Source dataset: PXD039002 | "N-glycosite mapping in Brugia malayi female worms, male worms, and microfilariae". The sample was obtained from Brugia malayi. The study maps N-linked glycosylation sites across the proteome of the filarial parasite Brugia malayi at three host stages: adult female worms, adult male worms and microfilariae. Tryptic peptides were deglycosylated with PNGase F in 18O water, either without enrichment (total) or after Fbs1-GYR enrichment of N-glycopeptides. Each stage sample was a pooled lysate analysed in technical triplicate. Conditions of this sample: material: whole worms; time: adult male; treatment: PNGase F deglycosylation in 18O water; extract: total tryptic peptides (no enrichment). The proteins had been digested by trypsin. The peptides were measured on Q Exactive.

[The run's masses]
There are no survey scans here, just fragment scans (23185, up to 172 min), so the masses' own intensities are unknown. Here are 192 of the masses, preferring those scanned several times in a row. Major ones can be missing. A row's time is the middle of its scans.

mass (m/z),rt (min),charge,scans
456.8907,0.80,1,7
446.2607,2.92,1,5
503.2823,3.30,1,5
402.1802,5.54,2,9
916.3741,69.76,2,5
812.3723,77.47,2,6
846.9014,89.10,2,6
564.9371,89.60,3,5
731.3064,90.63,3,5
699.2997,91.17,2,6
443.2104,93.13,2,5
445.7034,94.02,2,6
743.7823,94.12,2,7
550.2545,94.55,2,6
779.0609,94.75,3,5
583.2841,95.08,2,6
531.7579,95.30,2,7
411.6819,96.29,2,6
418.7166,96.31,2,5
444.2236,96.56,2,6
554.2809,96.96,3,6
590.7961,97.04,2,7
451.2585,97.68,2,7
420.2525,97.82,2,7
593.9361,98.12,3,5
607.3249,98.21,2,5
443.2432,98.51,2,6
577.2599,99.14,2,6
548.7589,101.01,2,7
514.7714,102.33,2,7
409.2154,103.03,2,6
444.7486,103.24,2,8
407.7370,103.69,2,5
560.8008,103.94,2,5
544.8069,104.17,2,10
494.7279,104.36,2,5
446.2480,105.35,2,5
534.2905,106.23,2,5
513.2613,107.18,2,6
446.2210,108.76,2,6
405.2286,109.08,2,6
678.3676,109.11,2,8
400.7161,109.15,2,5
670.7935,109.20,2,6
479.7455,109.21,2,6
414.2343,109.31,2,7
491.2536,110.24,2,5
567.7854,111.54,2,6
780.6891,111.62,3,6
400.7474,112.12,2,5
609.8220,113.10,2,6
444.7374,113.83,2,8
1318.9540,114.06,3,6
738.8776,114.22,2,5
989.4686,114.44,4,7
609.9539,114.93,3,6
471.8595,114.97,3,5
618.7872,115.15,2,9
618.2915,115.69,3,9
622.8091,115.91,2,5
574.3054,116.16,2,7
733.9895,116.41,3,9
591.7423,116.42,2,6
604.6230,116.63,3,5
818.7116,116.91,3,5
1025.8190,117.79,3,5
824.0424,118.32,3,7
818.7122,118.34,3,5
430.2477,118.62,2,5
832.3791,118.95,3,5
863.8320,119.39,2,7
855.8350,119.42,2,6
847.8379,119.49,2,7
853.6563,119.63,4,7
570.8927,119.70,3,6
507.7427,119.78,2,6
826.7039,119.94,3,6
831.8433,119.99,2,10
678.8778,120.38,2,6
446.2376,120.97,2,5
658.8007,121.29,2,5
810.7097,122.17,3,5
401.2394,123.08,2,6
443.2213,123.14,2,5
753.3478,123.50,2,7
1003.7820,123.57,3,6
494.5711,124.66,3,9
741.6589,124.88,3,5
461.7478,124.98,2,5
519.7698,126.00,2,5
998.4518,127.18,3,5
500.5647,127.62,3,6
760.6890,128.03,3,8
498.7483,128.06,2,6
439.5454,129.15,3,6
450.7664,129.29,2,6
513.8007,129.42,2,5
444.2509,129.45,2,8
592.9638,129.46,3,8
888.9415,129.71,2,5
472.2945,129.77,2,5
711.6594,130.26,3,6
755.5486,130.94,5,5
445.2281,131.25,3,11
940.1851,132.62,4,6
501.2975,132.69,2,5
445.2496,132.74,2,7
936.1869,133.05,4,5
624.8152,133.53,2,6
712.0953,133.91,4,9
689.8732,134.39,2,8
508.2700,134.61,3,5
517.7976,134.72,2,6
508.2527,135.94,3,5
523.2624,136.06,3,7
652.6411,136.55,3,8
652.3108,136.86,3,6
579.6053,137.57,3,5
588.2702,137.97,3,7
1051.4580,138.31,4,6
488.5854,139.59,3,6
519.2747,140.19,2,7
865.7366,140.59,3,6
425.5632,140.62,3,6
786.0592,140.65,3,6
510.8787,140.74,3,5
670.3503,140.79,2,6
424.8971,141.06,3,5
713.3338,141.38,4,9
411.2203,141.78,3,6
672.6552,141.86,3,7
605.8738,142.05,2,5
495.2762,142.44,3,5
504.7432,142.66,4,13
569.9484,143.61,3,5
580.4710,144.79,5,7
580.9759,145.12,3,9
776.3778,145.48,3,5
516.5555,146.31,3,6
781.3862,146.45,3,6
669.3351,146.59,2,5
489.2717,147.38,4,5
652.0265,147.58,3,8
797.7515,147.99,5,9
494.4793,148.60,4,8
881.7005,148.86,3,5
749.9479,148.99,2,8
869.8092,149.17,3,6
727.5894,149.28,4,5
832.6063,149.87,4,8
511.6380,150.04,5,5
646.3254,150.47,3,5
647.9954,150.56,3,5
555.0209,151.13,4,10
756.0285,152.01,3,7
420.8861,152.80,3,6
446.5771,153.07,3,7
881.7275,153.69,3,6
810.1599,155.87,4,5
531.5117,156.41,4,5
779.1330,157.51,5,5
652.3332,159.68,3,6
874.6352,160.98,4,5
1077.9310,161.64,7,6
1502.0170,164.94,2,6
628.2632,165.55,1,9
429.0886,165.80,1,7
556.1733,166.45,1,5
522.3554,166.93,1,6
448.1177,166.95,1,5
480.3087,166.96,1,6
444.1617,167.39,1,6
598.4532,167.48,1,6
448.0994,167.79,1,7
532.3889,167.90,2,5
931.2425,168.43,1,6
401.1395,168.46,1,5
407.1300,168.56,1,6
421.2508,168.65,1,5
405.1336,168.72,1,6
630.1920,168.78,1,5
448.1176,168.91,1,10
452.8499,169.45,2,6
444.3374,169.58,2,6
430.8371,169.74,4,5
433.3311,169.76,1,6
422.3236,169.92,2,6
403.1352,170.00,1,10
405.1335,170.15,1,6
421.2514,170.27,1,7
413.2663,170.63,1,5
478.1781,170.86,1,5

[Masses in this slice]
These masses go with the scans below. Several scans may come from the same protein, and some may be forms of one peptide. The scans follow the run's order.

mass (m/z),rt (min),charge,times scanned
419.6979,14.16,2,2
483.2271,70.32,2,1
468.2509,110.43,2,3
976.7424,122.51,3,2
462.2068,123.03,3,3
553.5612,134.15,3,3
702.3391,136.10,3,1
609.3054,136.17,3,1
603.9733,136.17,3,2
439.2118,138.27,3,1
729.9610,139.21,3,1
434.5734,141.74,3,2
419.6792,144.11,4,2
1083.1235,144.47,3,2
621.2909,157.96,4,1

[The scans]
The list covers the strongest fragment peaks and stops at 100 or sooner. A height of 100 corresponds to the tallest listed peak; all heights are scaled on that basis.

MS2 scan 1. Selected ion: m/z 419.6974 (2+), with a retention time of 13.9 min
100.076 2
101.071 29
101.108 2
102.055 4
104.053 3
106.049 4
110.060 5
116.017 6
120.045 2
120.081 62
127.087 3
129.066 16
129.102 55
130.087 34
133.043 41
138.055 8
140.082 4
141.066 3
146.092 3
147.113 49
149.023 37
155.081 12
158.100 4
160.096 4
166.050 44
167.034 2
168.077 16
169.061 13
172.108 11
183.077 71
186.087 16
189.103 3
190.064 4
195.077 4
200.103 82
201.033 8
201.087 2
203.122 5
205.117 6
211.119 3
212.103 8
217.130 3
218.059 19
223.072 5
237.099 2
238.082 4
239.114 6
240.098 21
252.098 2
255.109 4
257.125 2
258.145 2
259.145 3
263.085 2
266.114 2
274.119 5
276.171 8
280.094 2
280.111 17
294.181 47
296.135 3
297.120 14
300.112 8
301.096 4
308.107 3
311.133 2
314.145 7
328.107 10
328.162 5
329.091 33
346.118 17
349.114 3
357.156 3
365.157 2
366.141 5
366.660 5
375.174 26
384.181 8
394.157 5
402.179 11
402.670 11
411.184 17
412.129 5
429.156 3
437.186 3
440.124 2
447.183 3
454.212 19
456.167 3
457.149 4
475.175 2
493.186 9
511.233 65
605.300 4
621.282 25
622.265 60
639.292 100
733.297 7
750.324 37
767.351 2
Proposed peptides: {"AQQGC[Carbamidomethyl]FK": "very strong"}
Ion assignments:
147.11	y(1)
294.18	y(2)
454.21	y(3)
511.23	y(4)
639.29	y(5)
767.35	y(6)
384.18	y(6)++
200.10	b(2)
328.16	b(3)
129.10	y(1)-H2O
130.09	y(1)-NH3
276.17	y(2)-H2O
437.19	y(3)-NH3
622.27	y(5)-NH3
750.32	y(6)-NH3
183.08	b(2)-NH3
311.13	b(3)-NH3
172.11	a(2)
411.18	p-NH3++
186.09	int(QG)
190.06	int(GC[Carbamidomethyl]-CO)
218.06	int(GC[Carbamidomethyl])
257.13	int(QQ)
280.11	int(C[Carbamidomethyl]F-CO)
308.11	int(C[Carbamidomethyl]F)
314.15	int(QQG)
346.12	int(QGC[Carbamidomethyl])
493.19	int(QGC[Carbamidomethyl]F)
101.07	Imm-Q
101.11	Imm-K
120.08	Imm-F
133.04	Imm-C(cam)

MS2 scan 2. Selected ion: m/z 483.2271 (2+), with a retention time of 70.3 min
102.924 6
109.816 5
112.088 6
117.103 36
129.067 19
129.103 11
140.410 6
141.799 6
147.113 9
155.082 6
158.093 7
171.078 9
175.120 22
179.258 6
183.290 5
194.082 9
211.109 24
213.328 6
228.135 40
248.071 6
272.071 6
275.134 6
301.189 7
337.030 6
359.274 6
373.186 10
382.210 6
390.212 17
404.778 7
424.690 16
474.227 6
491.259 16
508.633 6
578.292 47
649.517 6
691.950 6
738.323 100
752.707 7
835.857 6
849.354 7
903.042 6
Proposed peptides: {"VQC[Carbamidomethyl]STSGAR": "very strong"}
Ion assignments:
175.12	y(1)
390.21	y(4)
491.26	y(5)
578.29	y(6)
738.32	y(7)
228.14	b(2)
158.09	y(1)-NH3
373.19	y(4)-NH3
849.35	y(8)-NH3
424.69	y(8)-H2O++
211.11	b(2)-NH3
474.23	p-H2O++
129.07	int(GA)
248.07	int(C[Carbamidomethyl]S)
112.09	Imm-R-NH3

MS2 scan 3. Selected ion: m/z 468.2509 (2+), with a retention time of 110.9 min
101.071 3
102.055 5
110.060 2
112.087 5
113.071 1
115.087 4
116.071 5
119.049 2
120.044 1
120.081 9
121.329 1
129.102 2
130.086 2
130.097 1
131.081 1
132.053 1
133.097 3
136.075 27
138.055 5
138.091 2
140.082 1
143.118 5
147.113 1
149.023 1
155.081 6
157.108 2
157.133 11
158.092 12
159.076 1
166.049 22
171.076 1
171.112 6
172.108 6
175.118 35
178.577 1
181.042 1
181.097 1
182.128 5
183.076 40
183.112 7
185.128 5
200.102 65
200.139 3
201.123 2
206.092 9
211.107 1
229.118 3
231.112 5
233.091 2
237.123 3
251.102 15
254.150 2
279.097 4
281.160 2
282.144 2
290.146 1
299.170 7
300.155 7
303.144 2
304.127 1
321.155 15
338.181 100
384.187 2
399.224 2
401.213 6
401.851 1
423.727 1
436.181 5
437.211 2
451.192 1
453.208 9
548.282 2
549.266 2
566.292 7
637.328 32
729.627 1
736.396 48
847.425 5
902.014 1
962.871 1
Proposed peptides: {"AQVAIDYR": "very strong"}
Ion assignments:
175.12	y(1)
338.18	y(2)
453.21	y(3)
566.29	y(4)
637.33	y(5)
736.40	y(6)
200.10	b(2)
299.17	b(3)
157.11	y(1)-H2O
158.09	y(1)-NH3
321.16	y(2)-NH3
436.18	y(3)-NH3
548.28	y(4)-H2O
549.27	y(4)-NH3
847.43	y(7)-NH3
423.73	y(7)-H2O++
183.08	b(2)-NH3
281.16	b(3)-H2O
282.14	b(3)-NH3
172.11	a(2)
143.12	int(VA-CO)
157.13	int(AI-CO)
171.11	int(VA)
185.13	int(AI)
201.12	int(ID-CO)
229.12	int(ID)
251.10	int(DY-CO)
279.10	int(DY)
300.16	int(AID)
399.22	int(VAID)
101.07	Imm-Q
112.09	Imm-R-NH3
136.08	Imm-Y

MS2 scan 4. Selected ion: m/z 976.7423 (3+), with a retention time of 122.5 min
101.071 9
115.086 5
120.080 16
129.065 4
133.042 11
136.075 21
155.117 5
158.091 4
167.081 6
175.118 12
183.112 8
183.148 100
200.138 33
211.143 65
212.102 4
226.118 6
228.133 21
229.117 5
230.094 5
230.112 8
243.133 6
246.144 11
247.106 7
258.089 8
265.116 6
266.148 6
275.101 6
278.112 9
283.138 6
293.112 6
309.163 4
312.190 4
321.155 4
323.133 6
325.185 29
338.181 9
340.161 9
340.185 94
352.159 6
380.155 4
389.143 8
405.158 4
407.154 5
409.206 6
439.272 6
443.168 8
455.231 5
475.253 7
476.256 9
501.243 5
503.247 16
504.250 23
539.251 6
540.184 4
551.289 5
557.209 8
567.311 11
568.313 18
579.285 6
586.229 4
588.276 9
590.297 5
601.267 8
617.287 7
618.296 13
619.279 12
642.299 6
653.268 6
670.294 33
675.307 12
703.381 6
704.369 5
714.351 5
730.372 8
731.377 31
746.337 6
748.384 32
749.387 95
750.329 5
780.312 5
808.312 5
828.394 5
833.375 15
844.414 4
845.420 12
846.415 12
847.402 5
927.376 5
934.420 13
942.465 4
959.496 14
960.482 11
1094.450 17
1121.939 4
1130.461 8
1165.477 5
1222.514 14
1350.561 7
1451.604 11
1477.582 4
Proposed peptides: {"NPQGC[Carbamidomethyl]IPC[Carbamidomethyl]FC[Carbamidomethyl]SGVTQQC[Carbamidomethyl]TSASSYYR": "very strong"}
Ion assignments:
175.12	y(1)
338.18	y(2)
501.24	y(3)
588.28	y(4)
675.31	y(5)
746.34	y(6)
833.38	y(7)
934.42	y(8)
1094.45	y(9)
1222.51	y(10)
1350.56	y(11)
1451.60	y(12)
212.10	b(2)
340.16	b(3)
557.21	b(5)
670.29	b(6)
927.38	b(8)
1477.58	b(13)
158.09	y(1)-NH3
321.16	y(2)-NH3
323.13	b(3)-NH3
380.16	b(4)-NH3
540.18	b(5)-NH3
653.27	b(6)-NH3
750.33	b(7)-NH3
642.30	a(6)
283.14	int(PQG)
405.16	int(PC[Carbamidomethyl]F)
443.17	int(PQGC[Carbamidomethyl])
101.07	Imm-Q
120.08	Imm-F
133.04	Imm-C(cam)
136.08	Imm-Y

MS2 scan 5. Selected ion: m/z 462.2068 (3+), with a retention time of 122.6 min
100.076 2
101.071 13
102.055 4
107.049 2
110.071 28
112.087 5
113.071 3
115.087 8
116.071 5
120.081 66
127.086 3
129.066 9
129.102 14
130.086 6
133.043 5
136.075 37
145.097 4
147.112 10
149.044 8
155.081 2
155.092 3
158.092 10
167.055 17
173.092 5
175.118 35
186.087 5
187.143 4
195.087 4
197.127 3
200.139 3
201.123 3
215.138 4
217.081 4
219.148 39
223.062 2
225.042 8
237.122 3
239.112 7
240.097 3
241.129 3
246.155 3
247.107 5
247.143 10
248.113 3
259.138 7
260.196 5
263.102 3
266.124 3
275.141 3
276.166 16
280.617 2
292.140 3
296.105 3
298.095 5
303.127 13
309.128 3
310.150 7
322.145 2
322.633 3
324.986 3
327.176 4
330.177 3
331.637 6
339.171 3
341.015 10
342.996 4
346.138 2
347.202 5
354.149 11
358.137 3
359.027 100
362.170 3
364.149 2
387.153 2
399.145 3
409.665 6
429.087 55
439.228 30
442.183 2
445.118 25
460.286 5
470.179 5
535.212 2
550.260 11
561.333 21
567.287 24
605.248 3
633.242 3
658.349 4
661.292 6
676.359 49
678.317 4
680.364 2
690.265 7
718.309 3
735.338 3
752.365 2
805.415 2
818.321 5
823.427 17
Proposed peptides: {"ATHC[Carbamidomethyl]YGQQYTR": "very strong"}
Ion assignments:
175.12	y(1)
276.17	y(2)
439.23	y(3)
567.29	y(4)
752.37	y(6)
173.09	b(2)
310.15	b(3)
470.18	b(4)
633.24	b(5)
690.27	b(6)
818.32	b(7)
409.67	b(7)++
158.09	y(1)-NH3
259.14	y(2)-NH3
550.26	y(4)-NH3
275.14	y(4)-H2O++
678.32	y(5)-NH3
339.17	y(5)-H2O++
735.34	y(6)-NH3
155.08	b(2)-H2O
292.14	b(3)-H2O
145.10	a(2)
442.18	a(4)
605.25	a(5)
399.15	int(THC[Carbamidomethyl])
101.07	Imm-Q
110.07	Imm-H
112.09	Imm-R-NH3
133.04	Imm-C(cam)
136.08	Imm-Y
Likely interfering peptide: VFDTLTAR/2 at m/z 461.75, with y(2) 246.16, b(2) 247.14, y(3) 347.20, b(3) 362.17, y(4) 460.29, y(5) 561.33, y(6) 676.36, y(7) 823.43

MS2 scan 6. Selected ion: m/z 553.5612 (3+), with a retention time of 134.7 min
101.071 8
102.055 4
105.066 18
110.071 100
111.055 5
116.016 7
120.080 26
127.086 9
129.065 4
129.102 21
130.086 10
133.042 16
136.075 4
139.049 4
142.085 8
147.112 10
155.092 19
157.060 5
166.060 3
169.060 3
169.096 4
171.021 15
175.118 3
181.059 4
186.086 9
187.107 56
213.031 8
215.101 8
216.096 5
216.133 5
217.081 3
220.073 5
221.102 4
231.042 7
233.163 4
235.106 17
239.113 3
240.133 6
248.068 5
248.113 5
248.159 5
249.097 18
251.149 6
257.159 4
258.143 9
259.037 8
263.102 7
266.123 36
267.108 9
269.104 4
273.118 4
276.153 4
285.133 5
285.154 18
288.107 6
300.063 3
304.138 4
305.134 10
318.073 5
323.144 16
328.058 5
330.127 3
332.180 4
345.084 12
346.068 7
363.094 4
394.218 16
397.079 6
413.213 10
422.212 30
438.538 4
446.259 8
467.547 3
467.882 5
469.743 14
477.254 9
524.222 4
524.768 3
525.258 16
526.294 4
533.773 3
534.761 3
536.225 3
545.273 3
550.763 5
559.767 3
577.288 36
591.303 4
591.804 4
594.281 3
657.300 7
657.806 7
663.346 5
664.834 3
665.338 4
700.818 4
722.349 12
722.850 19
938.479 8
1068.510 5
Proposed peptides: {"C[Pyro-carbamidomethyl]DSC[Carbamidomethyl]SQGAFHLHEK": "moderate"}
Ion assignments:
147.11	y(1)
276.15	y(2)
413.21	y(3)
526.29	y(4)
663.35	y(5)
332.18	y(5)++
938.48	y(8)
469.74	y(8)++
533.77	y(9)++
577.29	y(10)++
657.30	y(11)++
438.54	y(11)+++
700.82	y(12)++
467.55	y(12)+++
259.04	b(2)
346.07	b(3)
129.10	y(1)-H2O
130.09	y(1)-NH3
258.14	y(2)-H2O
524.77	y(9)-H2O++
525.26	y(9)-NH3++
328.06	b(3)-H2O
116.02	a(1)
231.04	a(2)
318.07	a(3)
273.12	int(SQG)
345.08	int(DSC[Carbamidomethyl]-H2O)
363.09	int(DSC[Carbamidomethyl])
101.07	Imm-Q
102.06	Imm-E
110.07	Imm-H
120.08	Imm-F
133.04	Imm-C(cam)
467.88	y(12)+++ isotope
657.81	y(11)++ isotope

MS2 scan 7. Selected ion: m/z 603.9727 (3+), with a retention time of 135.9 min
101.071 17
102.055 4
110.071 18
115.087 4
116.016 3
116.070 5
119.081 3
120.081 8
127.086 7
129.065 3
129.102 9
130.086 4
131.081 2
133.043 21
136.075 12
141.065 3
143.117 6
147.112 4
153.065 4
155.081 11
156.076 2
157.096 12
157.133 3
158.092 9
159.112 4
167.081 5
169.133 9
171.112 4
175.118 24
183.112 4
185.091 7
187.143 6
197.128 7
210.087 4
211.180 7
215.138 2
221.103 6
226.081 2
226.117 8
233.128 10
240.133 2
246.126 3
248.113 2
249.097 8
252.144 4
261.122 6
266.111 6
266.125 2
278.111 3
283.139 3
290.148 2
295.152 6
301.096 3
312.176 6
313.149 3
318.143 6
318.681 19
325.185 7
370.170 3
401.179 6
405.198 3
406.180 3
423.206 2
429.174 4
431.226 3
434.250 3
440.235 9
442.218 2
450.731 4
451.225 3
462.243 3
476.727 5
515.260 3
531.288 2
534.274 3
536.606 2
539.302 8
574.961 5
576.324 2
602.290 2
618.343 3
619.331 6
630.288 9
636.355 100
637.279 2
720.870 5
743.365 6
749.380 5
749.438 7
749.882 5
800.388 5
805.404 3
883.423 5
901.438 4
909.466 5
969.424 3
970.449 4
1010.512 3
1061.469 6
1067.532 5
Proposed peptides: {"SPQGPYLGTC[Carbamidomethyl]IPVQHR": "very strong"}
Ion assignments:
175.12	y(1)
312.18	y(2)
440.24	y(3)
539.30	y(4)
636.36	y(5)
318.68	y(5)++
749.44	y(6)
909.47	y(7)
1010.51	y(8)
1067.53	y(9)
534.27	y(9)++
720.87	y(12)++
749.38	y(13)++
574.96	y(15)+++
185.09	b(2)
313.15	b(3)
370.17	b(4)
630.29	b(6)
743.37	b(7)
800.39	b(8)
901.44	b(9)
1061.47	b(10)
158.09	y(1)-NH3
295.15	y(2)-NH3
423.21	y(3)-NH3
619.33	y(5)-NH3
167.08	b(2)-H2O
883.42	b(9)-H2O
157.10	a(2)
602.29	a(6)
127.09	int(GP-CO)
143.12	int(LG-CO)
155.08	int(GP)
169.13	int(PV-CO)
171.11	int(LG)
197.13	int(PV)
226.12	int(PQ)
233.13	int(PY-CO)
261.12	int(PY)
266.13	int(QH)
283.14	int(PQG)
318.14	int(GPY)
325.19	int(PVQ)
431.23	int(GPYL)
462.24	int(PVQH)
101.07	Imm-Q
110.07	Imm-H
133.04	Imm-C(cam)
136.08	Imm-Y
749.88	y(13)++ isotope

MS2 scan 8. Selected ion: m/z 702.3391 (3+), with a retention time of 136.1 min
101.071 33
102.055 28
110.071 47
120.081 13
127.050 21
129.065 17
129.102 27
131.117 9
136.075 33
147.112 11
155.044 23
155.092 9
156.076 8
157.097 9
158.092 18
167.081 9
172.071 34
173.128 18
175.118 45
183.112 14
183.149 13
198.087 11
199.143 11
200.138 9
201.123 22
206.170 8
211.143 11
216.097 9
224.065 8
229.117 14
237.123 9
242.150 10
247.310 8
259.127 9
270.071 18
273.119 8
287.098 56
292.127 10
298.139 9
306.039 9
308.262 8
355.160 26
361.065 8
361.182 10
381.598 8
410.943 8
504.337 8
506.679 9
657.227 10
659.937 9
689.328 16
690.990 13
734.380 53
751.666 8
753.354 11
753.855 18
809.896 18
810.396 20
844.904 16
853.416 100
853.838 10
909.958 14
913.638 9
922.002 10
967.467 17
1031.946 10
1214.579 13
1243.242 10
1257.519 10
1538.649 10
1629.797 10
Proposed peptides: {"GNDISLQYTNHQPIYADR": "very strong"}
Ion assignments:
175.12	y(1)
361.18	y(3)
734.38	y(6)
1214.58	y(10)
689.33	y(11)++
753.35	y(12)++
809.90	y(13)++
853.42	y(14)++
909.96	y(15)++
967.47	y(16)++
172.07	b(2)
287.10	b(3)
158.09	y(1)-NH3
273.12	y(2)-NH3
844.90	y(14)-NH3++
155.04	b(2)-NH3
270.07	b(3)-NH3
173.13	int(IS-CO)
183.11	int(IS-H2O)
183.15	int(PI-CO)
198.09	int(TN-H2O)
201.12	int(IS)
211.14	int(PI)
216.10	int(TN)
229.12	int(DI)
242.15	int(LQ)
292.13	int(QY)
101.07	Imm-Q
110.07	Imm-H
136.08	Imm-Y
753.86	y(12)++ isotope
810.40	y(13)++ isotope

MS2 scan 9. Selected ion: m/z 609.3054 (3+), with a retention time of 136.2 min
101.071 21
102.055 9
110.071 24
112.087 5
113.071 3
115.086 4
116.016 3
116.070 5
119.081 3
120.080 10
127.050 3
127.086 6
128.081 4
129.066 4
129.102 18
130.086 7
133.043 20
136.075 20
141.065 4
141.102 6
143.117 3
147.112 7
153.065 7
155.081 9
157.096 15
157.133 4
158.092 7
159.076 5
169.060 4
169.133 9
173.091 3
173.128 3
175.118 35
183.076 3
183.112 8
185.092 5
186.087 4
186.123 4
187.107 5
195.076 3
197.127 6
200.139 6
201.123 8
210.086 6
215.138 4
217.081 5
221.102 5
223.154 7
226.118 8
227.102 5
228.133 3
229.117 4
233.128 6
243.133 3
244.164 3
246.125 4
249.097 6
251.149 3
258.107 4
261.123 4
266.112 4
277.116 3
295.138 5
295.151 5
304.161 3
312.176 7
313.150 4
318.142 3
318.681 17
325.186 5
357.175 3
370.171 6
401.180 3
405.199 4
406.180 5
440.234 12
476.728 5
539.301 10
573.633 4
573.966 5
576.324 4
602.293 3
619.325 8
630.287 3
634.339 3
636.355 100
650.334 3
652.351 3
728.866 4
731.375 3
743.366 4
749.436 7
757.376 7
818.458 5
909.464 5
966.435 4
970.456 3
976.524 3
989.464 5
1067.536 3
Compared with scan 7, the neutral mass is about 16.00 Da heavier. Shared peaks include that scan's y(2), y(3), y(4), y(5), y(5)++, y(6), y(7) and y(9). Moved by the same mass, divided by the ion's charge: that scan's y(12)++ to 728.87, y(13)++ to 757.38.
Proposed peptides: {"SPQGP[Oxidation]YLGTC[Carbamidomethyl]IPVQHR": "moderate"}
Ion assignments:
175.12	y(1)
312.18	y(2)
440.23	y(3)
539.30	y(4)
636.36	y(5)
318.68	y(5)++
749.44	y(6)
909.46	y(7)
1067.54	y(9)
728.87	y(12)++
757.38	y(13)++
185.09	b(2)
313.15	b(3)
370.17	b(4)
158.09	y(1)-NH3
295.15	y(2)-NH3
619.33	y(5)-NH3
295.14	b(3)-H2O
157.10	a(2)
141.07	int(GT-H2O)
159.08	int(GT)
169.13	int(PV-CO)
186.09	int(QG)
197.13	int(PV)
200.14	int(VQ-CO)
226.12	int(PQ)
228.13	int(VQ)
277.12	int(P[Oxidation]Y)
325.19	int(PVQ)
101.07	Imm-Q
110.07	Imm-H
112.09	Imm-R-NH3
133.04	Imm-C(cam)
136.08	Imm-Y

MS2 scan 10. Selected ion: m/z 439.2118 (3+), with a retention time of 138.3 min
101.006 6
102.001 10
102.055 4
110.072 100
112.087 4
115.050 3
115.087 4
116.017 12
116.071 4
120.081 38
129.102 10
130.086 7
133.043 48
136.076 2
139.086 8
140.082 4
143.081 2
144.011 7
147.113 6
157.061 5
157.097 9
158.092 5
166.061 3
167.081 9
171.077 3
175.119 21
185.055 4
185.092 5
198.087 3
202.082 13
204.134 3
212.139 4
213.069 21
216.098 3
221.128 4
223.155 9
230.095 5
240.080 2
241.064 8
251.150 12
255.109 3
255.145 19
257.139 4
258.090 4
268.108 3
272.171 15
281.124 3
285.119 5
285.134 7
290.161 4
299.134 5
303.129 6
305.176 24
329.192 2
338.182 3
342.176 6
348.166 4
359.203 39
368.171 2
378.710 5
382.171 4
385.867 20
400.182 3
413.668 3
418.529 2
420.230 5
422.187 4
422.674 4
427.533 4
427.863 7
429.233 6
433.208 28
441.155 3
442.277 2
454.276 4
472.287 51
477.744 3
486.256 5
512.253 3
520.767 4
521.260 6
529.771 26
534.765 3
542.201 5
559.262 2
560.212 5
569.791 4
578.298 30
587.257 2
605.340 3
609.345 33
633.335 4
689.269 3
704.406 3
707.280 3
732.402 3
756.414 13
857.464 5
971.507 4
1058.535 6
Proposed peptides: {"C[Carbamidomethyl]PSNTFHLSPR": "very strong"}
Ion assignments:
175.12	y(1)
272.17	y(2)
359.20	y(3)
472.29	y(4)
609.35	y(5)
305.18	y(5)++
756.41	y(6)
378.71	y(6)++
857.46	y(7)
429.23	y(7)++
971.51	y(8)
486.26	y(8)++
1058.54	y(9)
529.77	y(9)++
578.30	y(10)++
385.87	y(10)+++
258.09	b(2)
560.21	b(5)
707.28	b(6)
422.67	b(7)++
158.09	y(1)-NH3
255.15	y(2)-NH3
342.18	y(3)-NH3
454.28	y(4)-H2O
420.23	y(7)-H2O++
477.74	y(8)-NH3++
520.77	y(9)-H2O++
521.26	y(9)-NH3++
240.08	b(2)-H2O
441.16	b(4)-H2O
542.20	b(5)-H2O
689.27	b(6)-H2O
413.67	b(7)-H2O++
133.04	a(1)
230.10	a(2)
433.21	p-H2O+++
157.10	int(PS-CO)
167.08	int(PS-H2O)
185.09	int(PS)
198.09	int(NT-H2O)
202.08	int(SN)
216.10	int(NT)
223.16	int(HL-CO)
251.15	int(HL)
257.14	int(FH-CO)
281.12	int(PSN-H2O)
285.12	int(SNT-H2O)
285.13	int(FH)
299.13	int(PSN)
303.13	int(SNT)
338.18	int(HLS)
400.18	int(PSNT)
110.07	Imm-H
112.09	Imm-R-NH3
120.08	Imm-F

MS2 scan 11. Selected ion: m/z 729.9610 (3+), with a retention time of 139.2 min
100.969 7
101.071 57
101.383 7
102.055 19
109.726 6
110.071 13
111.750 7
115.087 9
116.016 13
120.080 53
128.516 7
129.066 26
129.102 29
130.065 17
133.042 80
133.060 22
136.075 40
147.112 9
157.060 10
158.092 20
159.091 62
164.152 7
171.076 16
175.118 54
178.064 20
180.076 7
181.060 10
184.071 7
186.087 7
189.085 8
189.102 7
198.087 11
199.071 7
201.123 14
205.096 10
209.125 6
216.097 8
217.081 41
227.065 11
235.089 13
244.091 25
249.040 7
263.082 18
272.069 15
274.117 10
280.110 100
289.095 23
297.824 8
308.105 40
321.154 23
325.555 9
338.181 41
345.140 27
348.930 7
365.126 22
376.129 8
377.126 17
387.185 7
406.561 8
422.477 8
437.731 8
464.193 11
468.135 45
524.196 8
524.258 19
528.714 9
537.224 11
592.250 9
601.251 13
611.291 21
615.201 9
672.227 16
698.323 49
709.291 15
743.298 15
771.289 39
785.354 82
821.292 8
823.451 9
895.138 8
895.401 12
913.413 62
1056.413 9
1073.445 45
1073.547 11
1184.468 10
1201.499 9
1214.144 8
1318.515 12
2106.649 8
Proposed peptides: {"C[Carbamidomethyl]FC[Carbamidomethyl]FGVTDQC[Carbamidomethyl]QSSSWYR": "very strong"}
Ion assignments:
175.12	y(1)
338.18	y(2)
524.26	y(3)
611.29	y(4)
698.32	y(5)
785.35	y(6)
913.41	y(7)
1073.45	y(8)
537.22	y(8)++
1201.50	y(9)
601.25	y(9)++
709.29	y(11)++
308.11	b(2)
468.14	b(3)
615.20	b(4)
672.23	b(5)
771.29	b(6)
158.09	y(1)-NH3
321.15	y(2)-NH3
895.40	y(7)-H2O
1056.41	y(8)-NH3
528.71	y(8)-NH3++
1184.47	y(9)-NH3
592.25	y(9)-H2O++
133.04	a(1)
280.11	a(2)
743.30	a(6)
189.09	int(TD-CO)
198.09	int(QS-H2O)
199.07	int(TD-H2O)
201.12	int(VT)
205.10	int(FG)
216.10	int(QS)
217.08	int(TD)
244.09	int(DQ)
274.12	int(SW)
289.10	int(QC[Carbamidomethyl])
345.14	int(TDQ)
365.13	int(C[Carbamidomethyl]FG)
376.13	int(C[Carbamidomethyl]QS)
464.19	int(C[Carbamidomethyl]FGV)
101.07	Imm-Q
120.08	Imm-F
136.08	Imm-Y
159.09	Imm-W

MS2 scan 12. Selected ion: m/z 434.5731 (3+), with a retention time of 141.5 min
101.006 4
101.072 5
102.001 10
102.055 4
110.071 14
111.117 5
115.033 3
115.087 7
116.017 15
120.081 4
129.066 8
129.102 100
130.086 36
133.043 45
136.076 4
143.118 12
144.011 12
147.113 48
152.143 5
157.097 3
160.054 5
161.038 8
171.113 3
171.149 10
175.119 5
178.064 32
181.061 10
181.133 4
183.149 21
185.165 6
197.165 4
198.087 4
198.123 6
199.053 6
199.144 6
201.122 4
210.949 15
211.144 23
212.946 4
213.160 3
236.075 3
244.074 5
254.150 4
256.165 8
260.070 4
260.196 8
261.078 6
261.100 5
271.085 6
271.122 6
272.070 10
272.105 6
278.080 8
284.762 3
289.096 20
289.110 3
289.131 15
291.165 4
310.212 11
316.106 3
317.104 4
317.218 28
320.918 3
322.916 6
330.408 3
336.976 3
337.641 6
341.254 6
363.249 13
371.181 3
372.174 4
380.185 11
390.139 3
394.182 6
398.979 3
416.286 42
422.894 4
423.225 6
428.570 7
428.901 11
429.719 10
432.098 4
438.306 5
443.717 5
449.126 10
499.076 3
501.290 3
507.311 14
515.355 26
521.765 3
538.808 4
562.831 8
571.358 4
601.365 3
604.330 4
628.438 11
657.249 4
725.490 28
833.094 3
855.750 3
Proposed peptides: {"C[Carbamidomethyl]QC[Carbamidomethyl]KPLVVGLK": "very strong"}
Ion assignments:
147.11	y(1)
260.20	y(2)
317.22	y(3)
416.29	y(4)
515.36	y(5)
628.44	y(6)
725.49	y(7)
363.25	y(7)++
507.31	y(9)++
289.10	b(2)
449.13	b(3)
289.11	b(4)++
337.64	b(5)++
394.18	b(6)++
443.72	b(7)++
521.77	b(9)++
129.10	y(1)-H2O
130.09	y(1)-NH3
562.83	y(10)-NH3++
271.09	b(2)-H2O
272.07	b(2)-NH3
432.10	b(3)-NH3
657.25	b(5)-NH3
133.04	a(1)
261.10	a(2)
428.57	p-H2O+++
428.90	p-NH3+++
143.12	int(GL-CO)
157.10	int(VG)
171.11	int(GL)
171.15	int(VV-CO)
183.15	int(PL-CO)
185.17	int(LV-CO)
199.14	int(VV)
211.14	int(PL)
213.16	int(LV)
256.17	int(VVG)
289.13	int(C[Carbamidomethyl]K)
310.21	int(PLV)
438.31	int(KPLV)
101.07	Imm-Q

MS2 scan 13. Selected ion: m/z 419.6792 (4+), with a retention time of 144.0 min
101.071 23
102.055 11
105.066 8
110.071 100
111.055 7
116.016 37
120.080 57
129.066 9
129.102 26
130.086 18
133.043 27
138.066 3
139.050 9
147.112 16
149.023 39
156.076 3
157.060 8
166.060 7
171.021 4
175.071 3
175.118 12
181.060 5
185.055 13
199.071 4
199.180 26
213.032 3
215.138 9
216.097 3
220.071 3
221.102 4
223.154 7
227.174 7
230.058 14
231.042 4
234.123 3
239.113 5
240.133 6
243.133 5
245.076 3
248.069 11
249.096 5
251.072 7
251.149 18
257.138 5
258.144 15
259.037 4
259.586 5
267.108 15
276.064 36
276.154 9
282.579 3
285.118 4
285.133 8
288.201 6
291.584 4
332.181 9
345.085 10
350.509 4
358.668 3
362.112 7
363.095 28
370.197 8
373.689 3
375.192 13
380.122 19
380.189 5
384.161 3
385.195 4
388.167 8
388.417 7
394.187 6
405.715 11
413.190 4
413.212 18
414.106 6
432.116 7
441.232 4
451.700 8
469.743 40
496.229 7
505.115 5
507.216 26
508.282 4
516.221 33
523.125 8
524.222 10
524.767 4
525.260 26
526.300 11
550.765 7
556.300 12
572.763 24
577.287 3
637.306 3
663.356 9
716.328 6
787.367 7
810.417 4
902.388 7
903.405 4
Proposed peptides: {"C[Carbamidomethyl]DSC[Carbamidomethyl]SQGAFHLHEK": "very strong"}
Ion assignments:
147.11	y(1)
276.15	y(2)
413.21	y(3)
526.30	y(4)
663.36	y(5)
332.18	y(5)++
810.42	y(6)
405.72	y(6)++
441.23	y(7)++
469.74	y(8)++
577.29	y(10)++
385.20	y(10)+++
276.06	b(2)
363.10	b(3)
523.13	b(4)
129.10	y(1)-H2O
130.09	y(1)-NH3
258.14	y(2)-H2O
508.28	y(4)-H2O
524.77	y(9)-H2O++
525.26	y(9)-NH3++
345.09	b(3)-H2O
505.12	b(4)-H2O
133.04	a(1)
248.07	a(2)
129.07	int(GA)
216.10	int(SQ)
223.15	int(HL-CO)
239.11	int(HE-CO)
249.10	int(HE-H2O)
251.15	int(HL)
257.14	int(FH-CO)
267.11	int(HE)
285.13	int(FH)
380.19	int(LHE)
413.19	int(GAFH)
101.07	Imm-Q
102.06	Imm-E
110.07	Imm-H
120.08	Imm-F
Likely interfering peptide: LLEDAC[Carbamidomethyl]HMLR/3 at m/z 419.87, with y(1) 175.12, b(2) 227.17, y(2) 288.20, y(4) 556.30, y(5) 716.33, y(6) 787.37, y(7) 902.39

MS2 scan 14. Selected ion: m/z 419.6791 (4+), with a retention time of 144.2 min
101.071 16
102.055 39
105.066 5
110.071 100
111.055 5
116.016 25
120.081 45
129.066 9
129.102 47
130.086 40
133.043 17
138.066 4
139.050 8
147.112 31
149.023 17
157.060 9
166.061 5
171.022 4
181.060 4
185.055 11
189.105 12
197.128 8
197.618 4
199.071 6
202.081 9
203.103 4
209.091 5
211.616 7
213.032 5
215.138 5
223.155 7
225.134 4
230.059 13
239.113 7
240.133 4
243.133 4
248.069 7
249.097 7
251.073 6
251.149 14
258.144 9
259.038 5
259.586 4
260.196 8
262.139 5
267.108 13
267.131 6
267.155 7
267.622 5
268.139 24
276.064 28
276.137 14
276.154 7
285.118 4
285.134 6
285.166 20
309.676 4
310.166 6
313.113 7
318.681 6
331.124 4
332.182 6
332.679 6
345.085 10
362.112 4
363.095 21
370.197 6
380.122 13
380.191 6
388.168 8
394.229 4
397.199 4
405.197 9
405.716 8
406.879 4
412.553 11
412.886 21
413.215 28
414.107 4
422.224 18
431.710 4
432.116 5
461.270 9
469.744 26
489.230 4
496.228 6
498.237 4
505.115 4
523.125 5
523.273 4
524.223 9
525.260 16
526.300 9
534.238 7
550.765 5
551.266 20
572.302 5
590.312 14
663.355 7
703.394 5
The same precursor as scan 13 and at about the same time. Shared peaks include that scan's y(1), y(2), y(3), y(4), y(5), y(5)++, y(6)++ and y(8)++.
Proposed peptides: {"C[Carbamidomethyl]DSC[Carbamidomethyl]SQGAFHLHEK": "very strong"}
Ion assignments:
147.11	y(1)
276.15	y(2)
413.22	y(3)
526.30	y(4)
663.36	y(5)
332.18	y(5)++
405.72	y(6)++
469.74	y(8)++
276.06	b(2)
363.10	b(3)
523.13	b(4)
129.10	y(1)-H2O
130.09	y(1)-NH3
258.14	y(2)-H2O
397.20	y(6)-NH3++
525.26	y(9)-NH3++
345.09	b(3)-H2O
505.12	b(4)-H2O
133.04	a(1)
248.07	a(2)
380.19	int(LHE)
101.07	Imm-Q
102.06	Imm-E
110.07	Imm-H
120.08	Imm-F
Likely interfering peptide: QRHEIESNLK/3 at m/z 418.56, with y(2) 260.20, b(2) 285.17, b(3) 422.22, y(4) 461.27, b(4) 551.27, y(5) 590.31, y(6) 703.39

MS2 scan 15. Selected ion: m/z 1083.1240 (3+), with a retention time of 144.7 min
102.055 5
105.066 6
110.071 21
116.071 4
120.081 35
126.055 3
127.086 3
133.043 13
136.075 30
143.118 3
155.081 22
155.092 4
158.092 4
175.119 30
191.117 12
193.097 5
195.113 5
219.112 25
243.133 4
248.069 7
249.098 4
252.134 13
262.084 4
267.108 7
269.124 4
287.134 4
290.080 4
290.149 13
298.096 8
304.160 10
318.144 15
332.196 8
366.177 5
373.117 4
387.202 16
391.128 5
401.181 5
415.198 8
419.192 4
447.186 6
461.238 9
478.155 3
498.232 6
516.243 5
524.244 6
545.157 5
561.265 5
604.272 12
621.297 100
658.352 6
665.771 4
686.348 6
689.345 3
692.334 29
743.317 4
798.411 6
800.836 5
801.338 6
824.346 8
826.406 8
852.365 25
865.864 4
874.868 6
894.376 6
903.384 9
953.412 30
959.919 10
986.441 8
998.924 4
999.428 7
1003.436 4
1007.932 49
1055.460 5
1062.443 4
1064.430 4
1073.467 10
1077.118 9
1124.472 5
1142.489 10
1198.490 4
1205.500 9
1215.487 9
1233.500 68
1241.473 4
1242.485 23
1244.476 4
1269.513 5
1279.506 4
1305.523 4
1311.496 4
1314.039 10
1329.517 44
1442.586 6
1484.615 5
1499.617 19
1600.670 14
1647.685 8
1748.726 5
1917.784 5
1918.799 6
Proposed peptides: {"FALEVEHC[Carbamidomethyl]SC[Carbamidomethyl]PPGYTGLSC[Carbamidomethyl]ETC[Carbamidomethyl]APGYER": "very strong"}
Ion assignments:
175.12	y(1)
304.16	y(2)
524.24	y(4)
621.30	y(5)
692.33	y(6)
852.37	y(7)
953.41	y(8)
1242.49	y(10)
1329.52	y(11)
1442.59	y(12)
1499.62	y(13)
1600.67	y(14)
800.84	y(14)++
1917.78	y(17)
1007.93	y(18)++
219.11	b(2)
332.20	b(3)
461.24	b(4)
689.35	b(6)
826.41	b(7)
986.44	b(8)
1073.47	b(9)
1233.50	b(10)
665.77	b(11)++
1484.62	b(13)
1647.69	b(14)
824.35	b(14)++
1748.73	b(15)
874.87	b(15)++
903.38	b(16)++
959.92	b(17)++
1003.44	b(18)++
1198.49	b(21)++
1314.04	b(23)++
158.09	y(1)-NH3
287.13	y(2)-NH3
604.27	y(5)-NH3
1311.50	y(11)-H2O
998.92	y(18)-H2O++
999.43	y(18)-NH3++
1055.46	b(9)-H2O
1215.49	b(10)-H2O
865.86	b(15)-H2O++
894.38	b(16)-H2O++
1269.51	b(22)-H2O++
191.12	a(2)
798.41	a(7)
1205.50	a(10)
1077.12	p-H2O+++
127.09	int(PG-CO)
155.08	int(PG)
195.11	int(PP)
243.13	int(LE)
248.07	int(C[Carbamidomethyl]S)
249.10	int(EH-H2O)
252.13	int(PPG)
262.08	int(TC[Carbamidomethyl])
267.11	int(EH)
290.08	int(C[Carbamidomethyl]E)
298.10	int(HC[Carbamidomethyl])
318.14	int(PGY)
366.18	int(VEH)
373.12	int(C[Carbamidomethyl]ET-H2O)
391.13	int(C[Carbamidomethyl]ET)
415.20	int(PPGY)
419.19	int(PGYT)
447.19	int(PGYE)
478.16	int(SC[Carbamidomethyl]ET)
516.24	int(PPGYT)
545.16	int(HC[Carbamidomethyl]SC[Carbamidomethyl])
102.06	Imm-E
110.07	Imm-H
120.08	Imm-F
133.04	Imm-C(cam)
136.08	Imm-Y
801.34	y(14)++ isotope
1918.80	y(17) isotope

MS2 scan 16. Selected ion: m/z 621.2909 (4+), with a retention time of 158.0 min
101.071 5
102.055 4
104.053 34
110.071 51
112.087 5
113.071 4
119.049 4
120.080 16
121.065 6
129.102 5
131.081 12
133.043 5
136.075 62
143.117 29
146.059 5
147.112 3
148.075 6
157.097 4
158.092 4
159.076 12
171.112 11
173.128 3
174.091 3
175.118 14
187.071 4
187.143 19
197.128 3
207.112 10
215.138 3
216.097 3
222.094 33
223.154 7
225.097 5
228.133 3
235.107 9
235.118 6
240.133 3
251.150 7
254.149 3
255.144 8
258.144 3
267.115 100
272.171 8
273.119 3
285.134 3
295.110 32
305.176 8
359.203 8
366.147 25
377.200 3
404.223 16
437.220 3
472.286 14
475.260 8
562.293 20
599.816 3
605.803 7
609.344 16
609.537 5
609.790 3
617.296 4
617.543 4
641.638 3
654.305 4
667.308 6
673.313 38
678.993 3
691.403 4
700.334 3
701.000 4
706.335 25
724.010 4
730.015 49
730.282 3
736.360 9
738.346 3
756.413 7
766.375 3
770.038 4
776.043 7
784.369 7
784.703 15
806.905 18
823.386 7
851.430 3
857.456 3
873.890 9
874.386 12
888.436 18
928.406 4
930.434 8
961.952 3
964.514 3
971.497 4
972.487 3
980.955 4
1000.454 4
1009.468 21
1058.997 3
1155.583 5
Against scan 10, this peptide measures about 1166.52 Da heavier. The peaks in common include that scan's y(2), y(3), y(4), y(5), y(5)++, y(6), y(7) and y(8).
Proposed peptides: {"MYAVGTLC[Carbamidomethyl]DRC[Carbamidomethyl]PSNTFHLSPR": "very strong"}
Ion assignments:
175.12	y(1)
272.17	y(2)
359.20	y(3)
472.29	y(4)
609.34	y(5)
305.18	y(5)++
756.41	y(6)
857.46	y(7)
971.50	y(8)
1155.58	y(10)
873.89	y(14)++
930.43	y(15)++
980.96	y(16)++
654.31	y(16)+++
1009.47	y(17)++
673.31	y(17)+++
1059.00	y(18)++
706.34	y(18)+++
730.02	y(19)+++
784.37	y(20)+++
295.11	b(2)
366.15	b(3)
736.36	b(7)
158.09	y(1)-NH3
255.14	y(2)-NH3
228.13	y(4)-NH3++
1000.45	y(17)-H2O++
267.12	a(2)
129.10	int(VG-CO)
131.08	int(GT-CO)
143.12	int(AV-CO)
157.10	int(VG)
159.08	int(GT)
171.11	int(AV)
187.14	int(TL-CO)
197.13	int(TL-H2O)
207.11	int(YA-CO)
215.14	int(TL)
216.10	int(NT)
223.15	int(HL-CO)
235.11	int(YA)
240.13	int(VGT-H2O)
251.15	int(HL)
258.14	int(VGT)
285.13	int(FH)
104.05	Imm-M
110.07	Imm-H
112.09	Imm-R-NH3
120.08	Imm-F
133.04	Imm-C(cam)
136.08	Imm-Y
784.70	y(20)+++ isotope
874.39	y(14)++ isotope

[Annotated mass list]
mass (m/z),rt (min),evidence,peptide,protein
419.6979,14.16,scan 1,AQQGC[Carbamidomethyl]FK,"UNC-52/Perlecan, putative (A0A4E9FES7)"
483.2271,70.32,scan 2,VQC[Carbamidomethyl]STSGAR,"UNC-52/Perlecan, putative (A0A4E9FES7)"
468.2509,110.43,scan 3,AQVAIDYR,"UNC-52/Perlecan, putative (A0A4E9FES7)"
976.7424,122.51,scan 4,NPQGC[Carbamidomethyl]IPC[Carbamidomethyl]FC[Carbamidomethyl]SGVTQQC[Carbamidomethyl]TSASSYYR,"UNC-52/Perlecan, putative (A0A4E9FES7)"
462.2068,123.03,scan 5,ATHC[Carbamidomethyl]YGQQYTR,"UNC-52/Perlecan, putative (A0A4E9FES7)"
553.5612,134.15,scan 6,C[Pyro-carbamidomethyl]DSC[Carbamidomethyl]SQGAFHLHEK (uncertain),"UNC-52/Perlecan, putative (A0A4E9FES7), if the peptide is right"
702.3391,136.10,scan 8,GNDISLQYTNHQPIYADR,"UNC-52/Perlecan, putative (A0A4E9FES7)"
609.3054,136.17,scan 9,SPQGP[Oxidation]YLGTC[Carbamidomethyl]IPVQHR (uncertain),"UNC-52/Perlecan, putative (A0A4E9FES7), if the peptide is right"
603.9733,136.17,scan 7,SPQGPYLGTC[Carbamidomethyl]IPVQHR,"UNC-52/Perlecan, putative (A0A4E9FES7)"
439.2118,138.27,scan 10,C[Carbamidomethyl]PSNTFHLSPR,"UNC-52/Perlecan, putative (A0A4E9FES7)"
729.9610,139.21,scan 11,C[Carbamidomethyl]FC[Carbamidomethyl]FGVTDQC[Carbamidomethyl]QSSSWYR,"UNC-52/Perlecan, putative (A0A4E9FES7)"
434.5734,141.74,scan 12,C[Carbamidomethyl]QC[Carbamidomethyl]KPLVVGLK,"UNC-52/Perlecan, putative (A0A4E9FES7)"
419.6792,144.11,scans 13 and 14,C[Carbamidomethyl]DSC[Carbamidomethyl]SQGAFHLHEK,"UNC-52/Perlecan, putative (A0A4E9FES7)"
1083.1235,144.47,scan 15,FALEVEHC[Carbamidomethyl]SC[Carbamidomethyl]PPGYTGLSC[Carbamidomethyl]ETC[Carbamidomethyl]APGYER,"UNC-52/Perlecan, putative (A0A4E9FES7)"
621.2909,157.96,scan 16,MYAVGTLC[Carbamidomethyl]DRC[Carbamidomethyl]PSNTFHLSPR,"UNC-52/Perlecan, putative (A0A4E9FES7)"

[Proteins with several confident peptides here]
- Scans 1, 2, 3, 4, 5, 7, 8, 10, 11, 12, 13, 14, 15 and 16: 13 peptides of UNC-52/Perlecan, putative (Bm8494, A0A4E9FES7). These scans cover residues 395-443, 590-600, 618-670, 684-737 and 823-840 of its 3391 residues. Scans 6 and 9 may belong here too.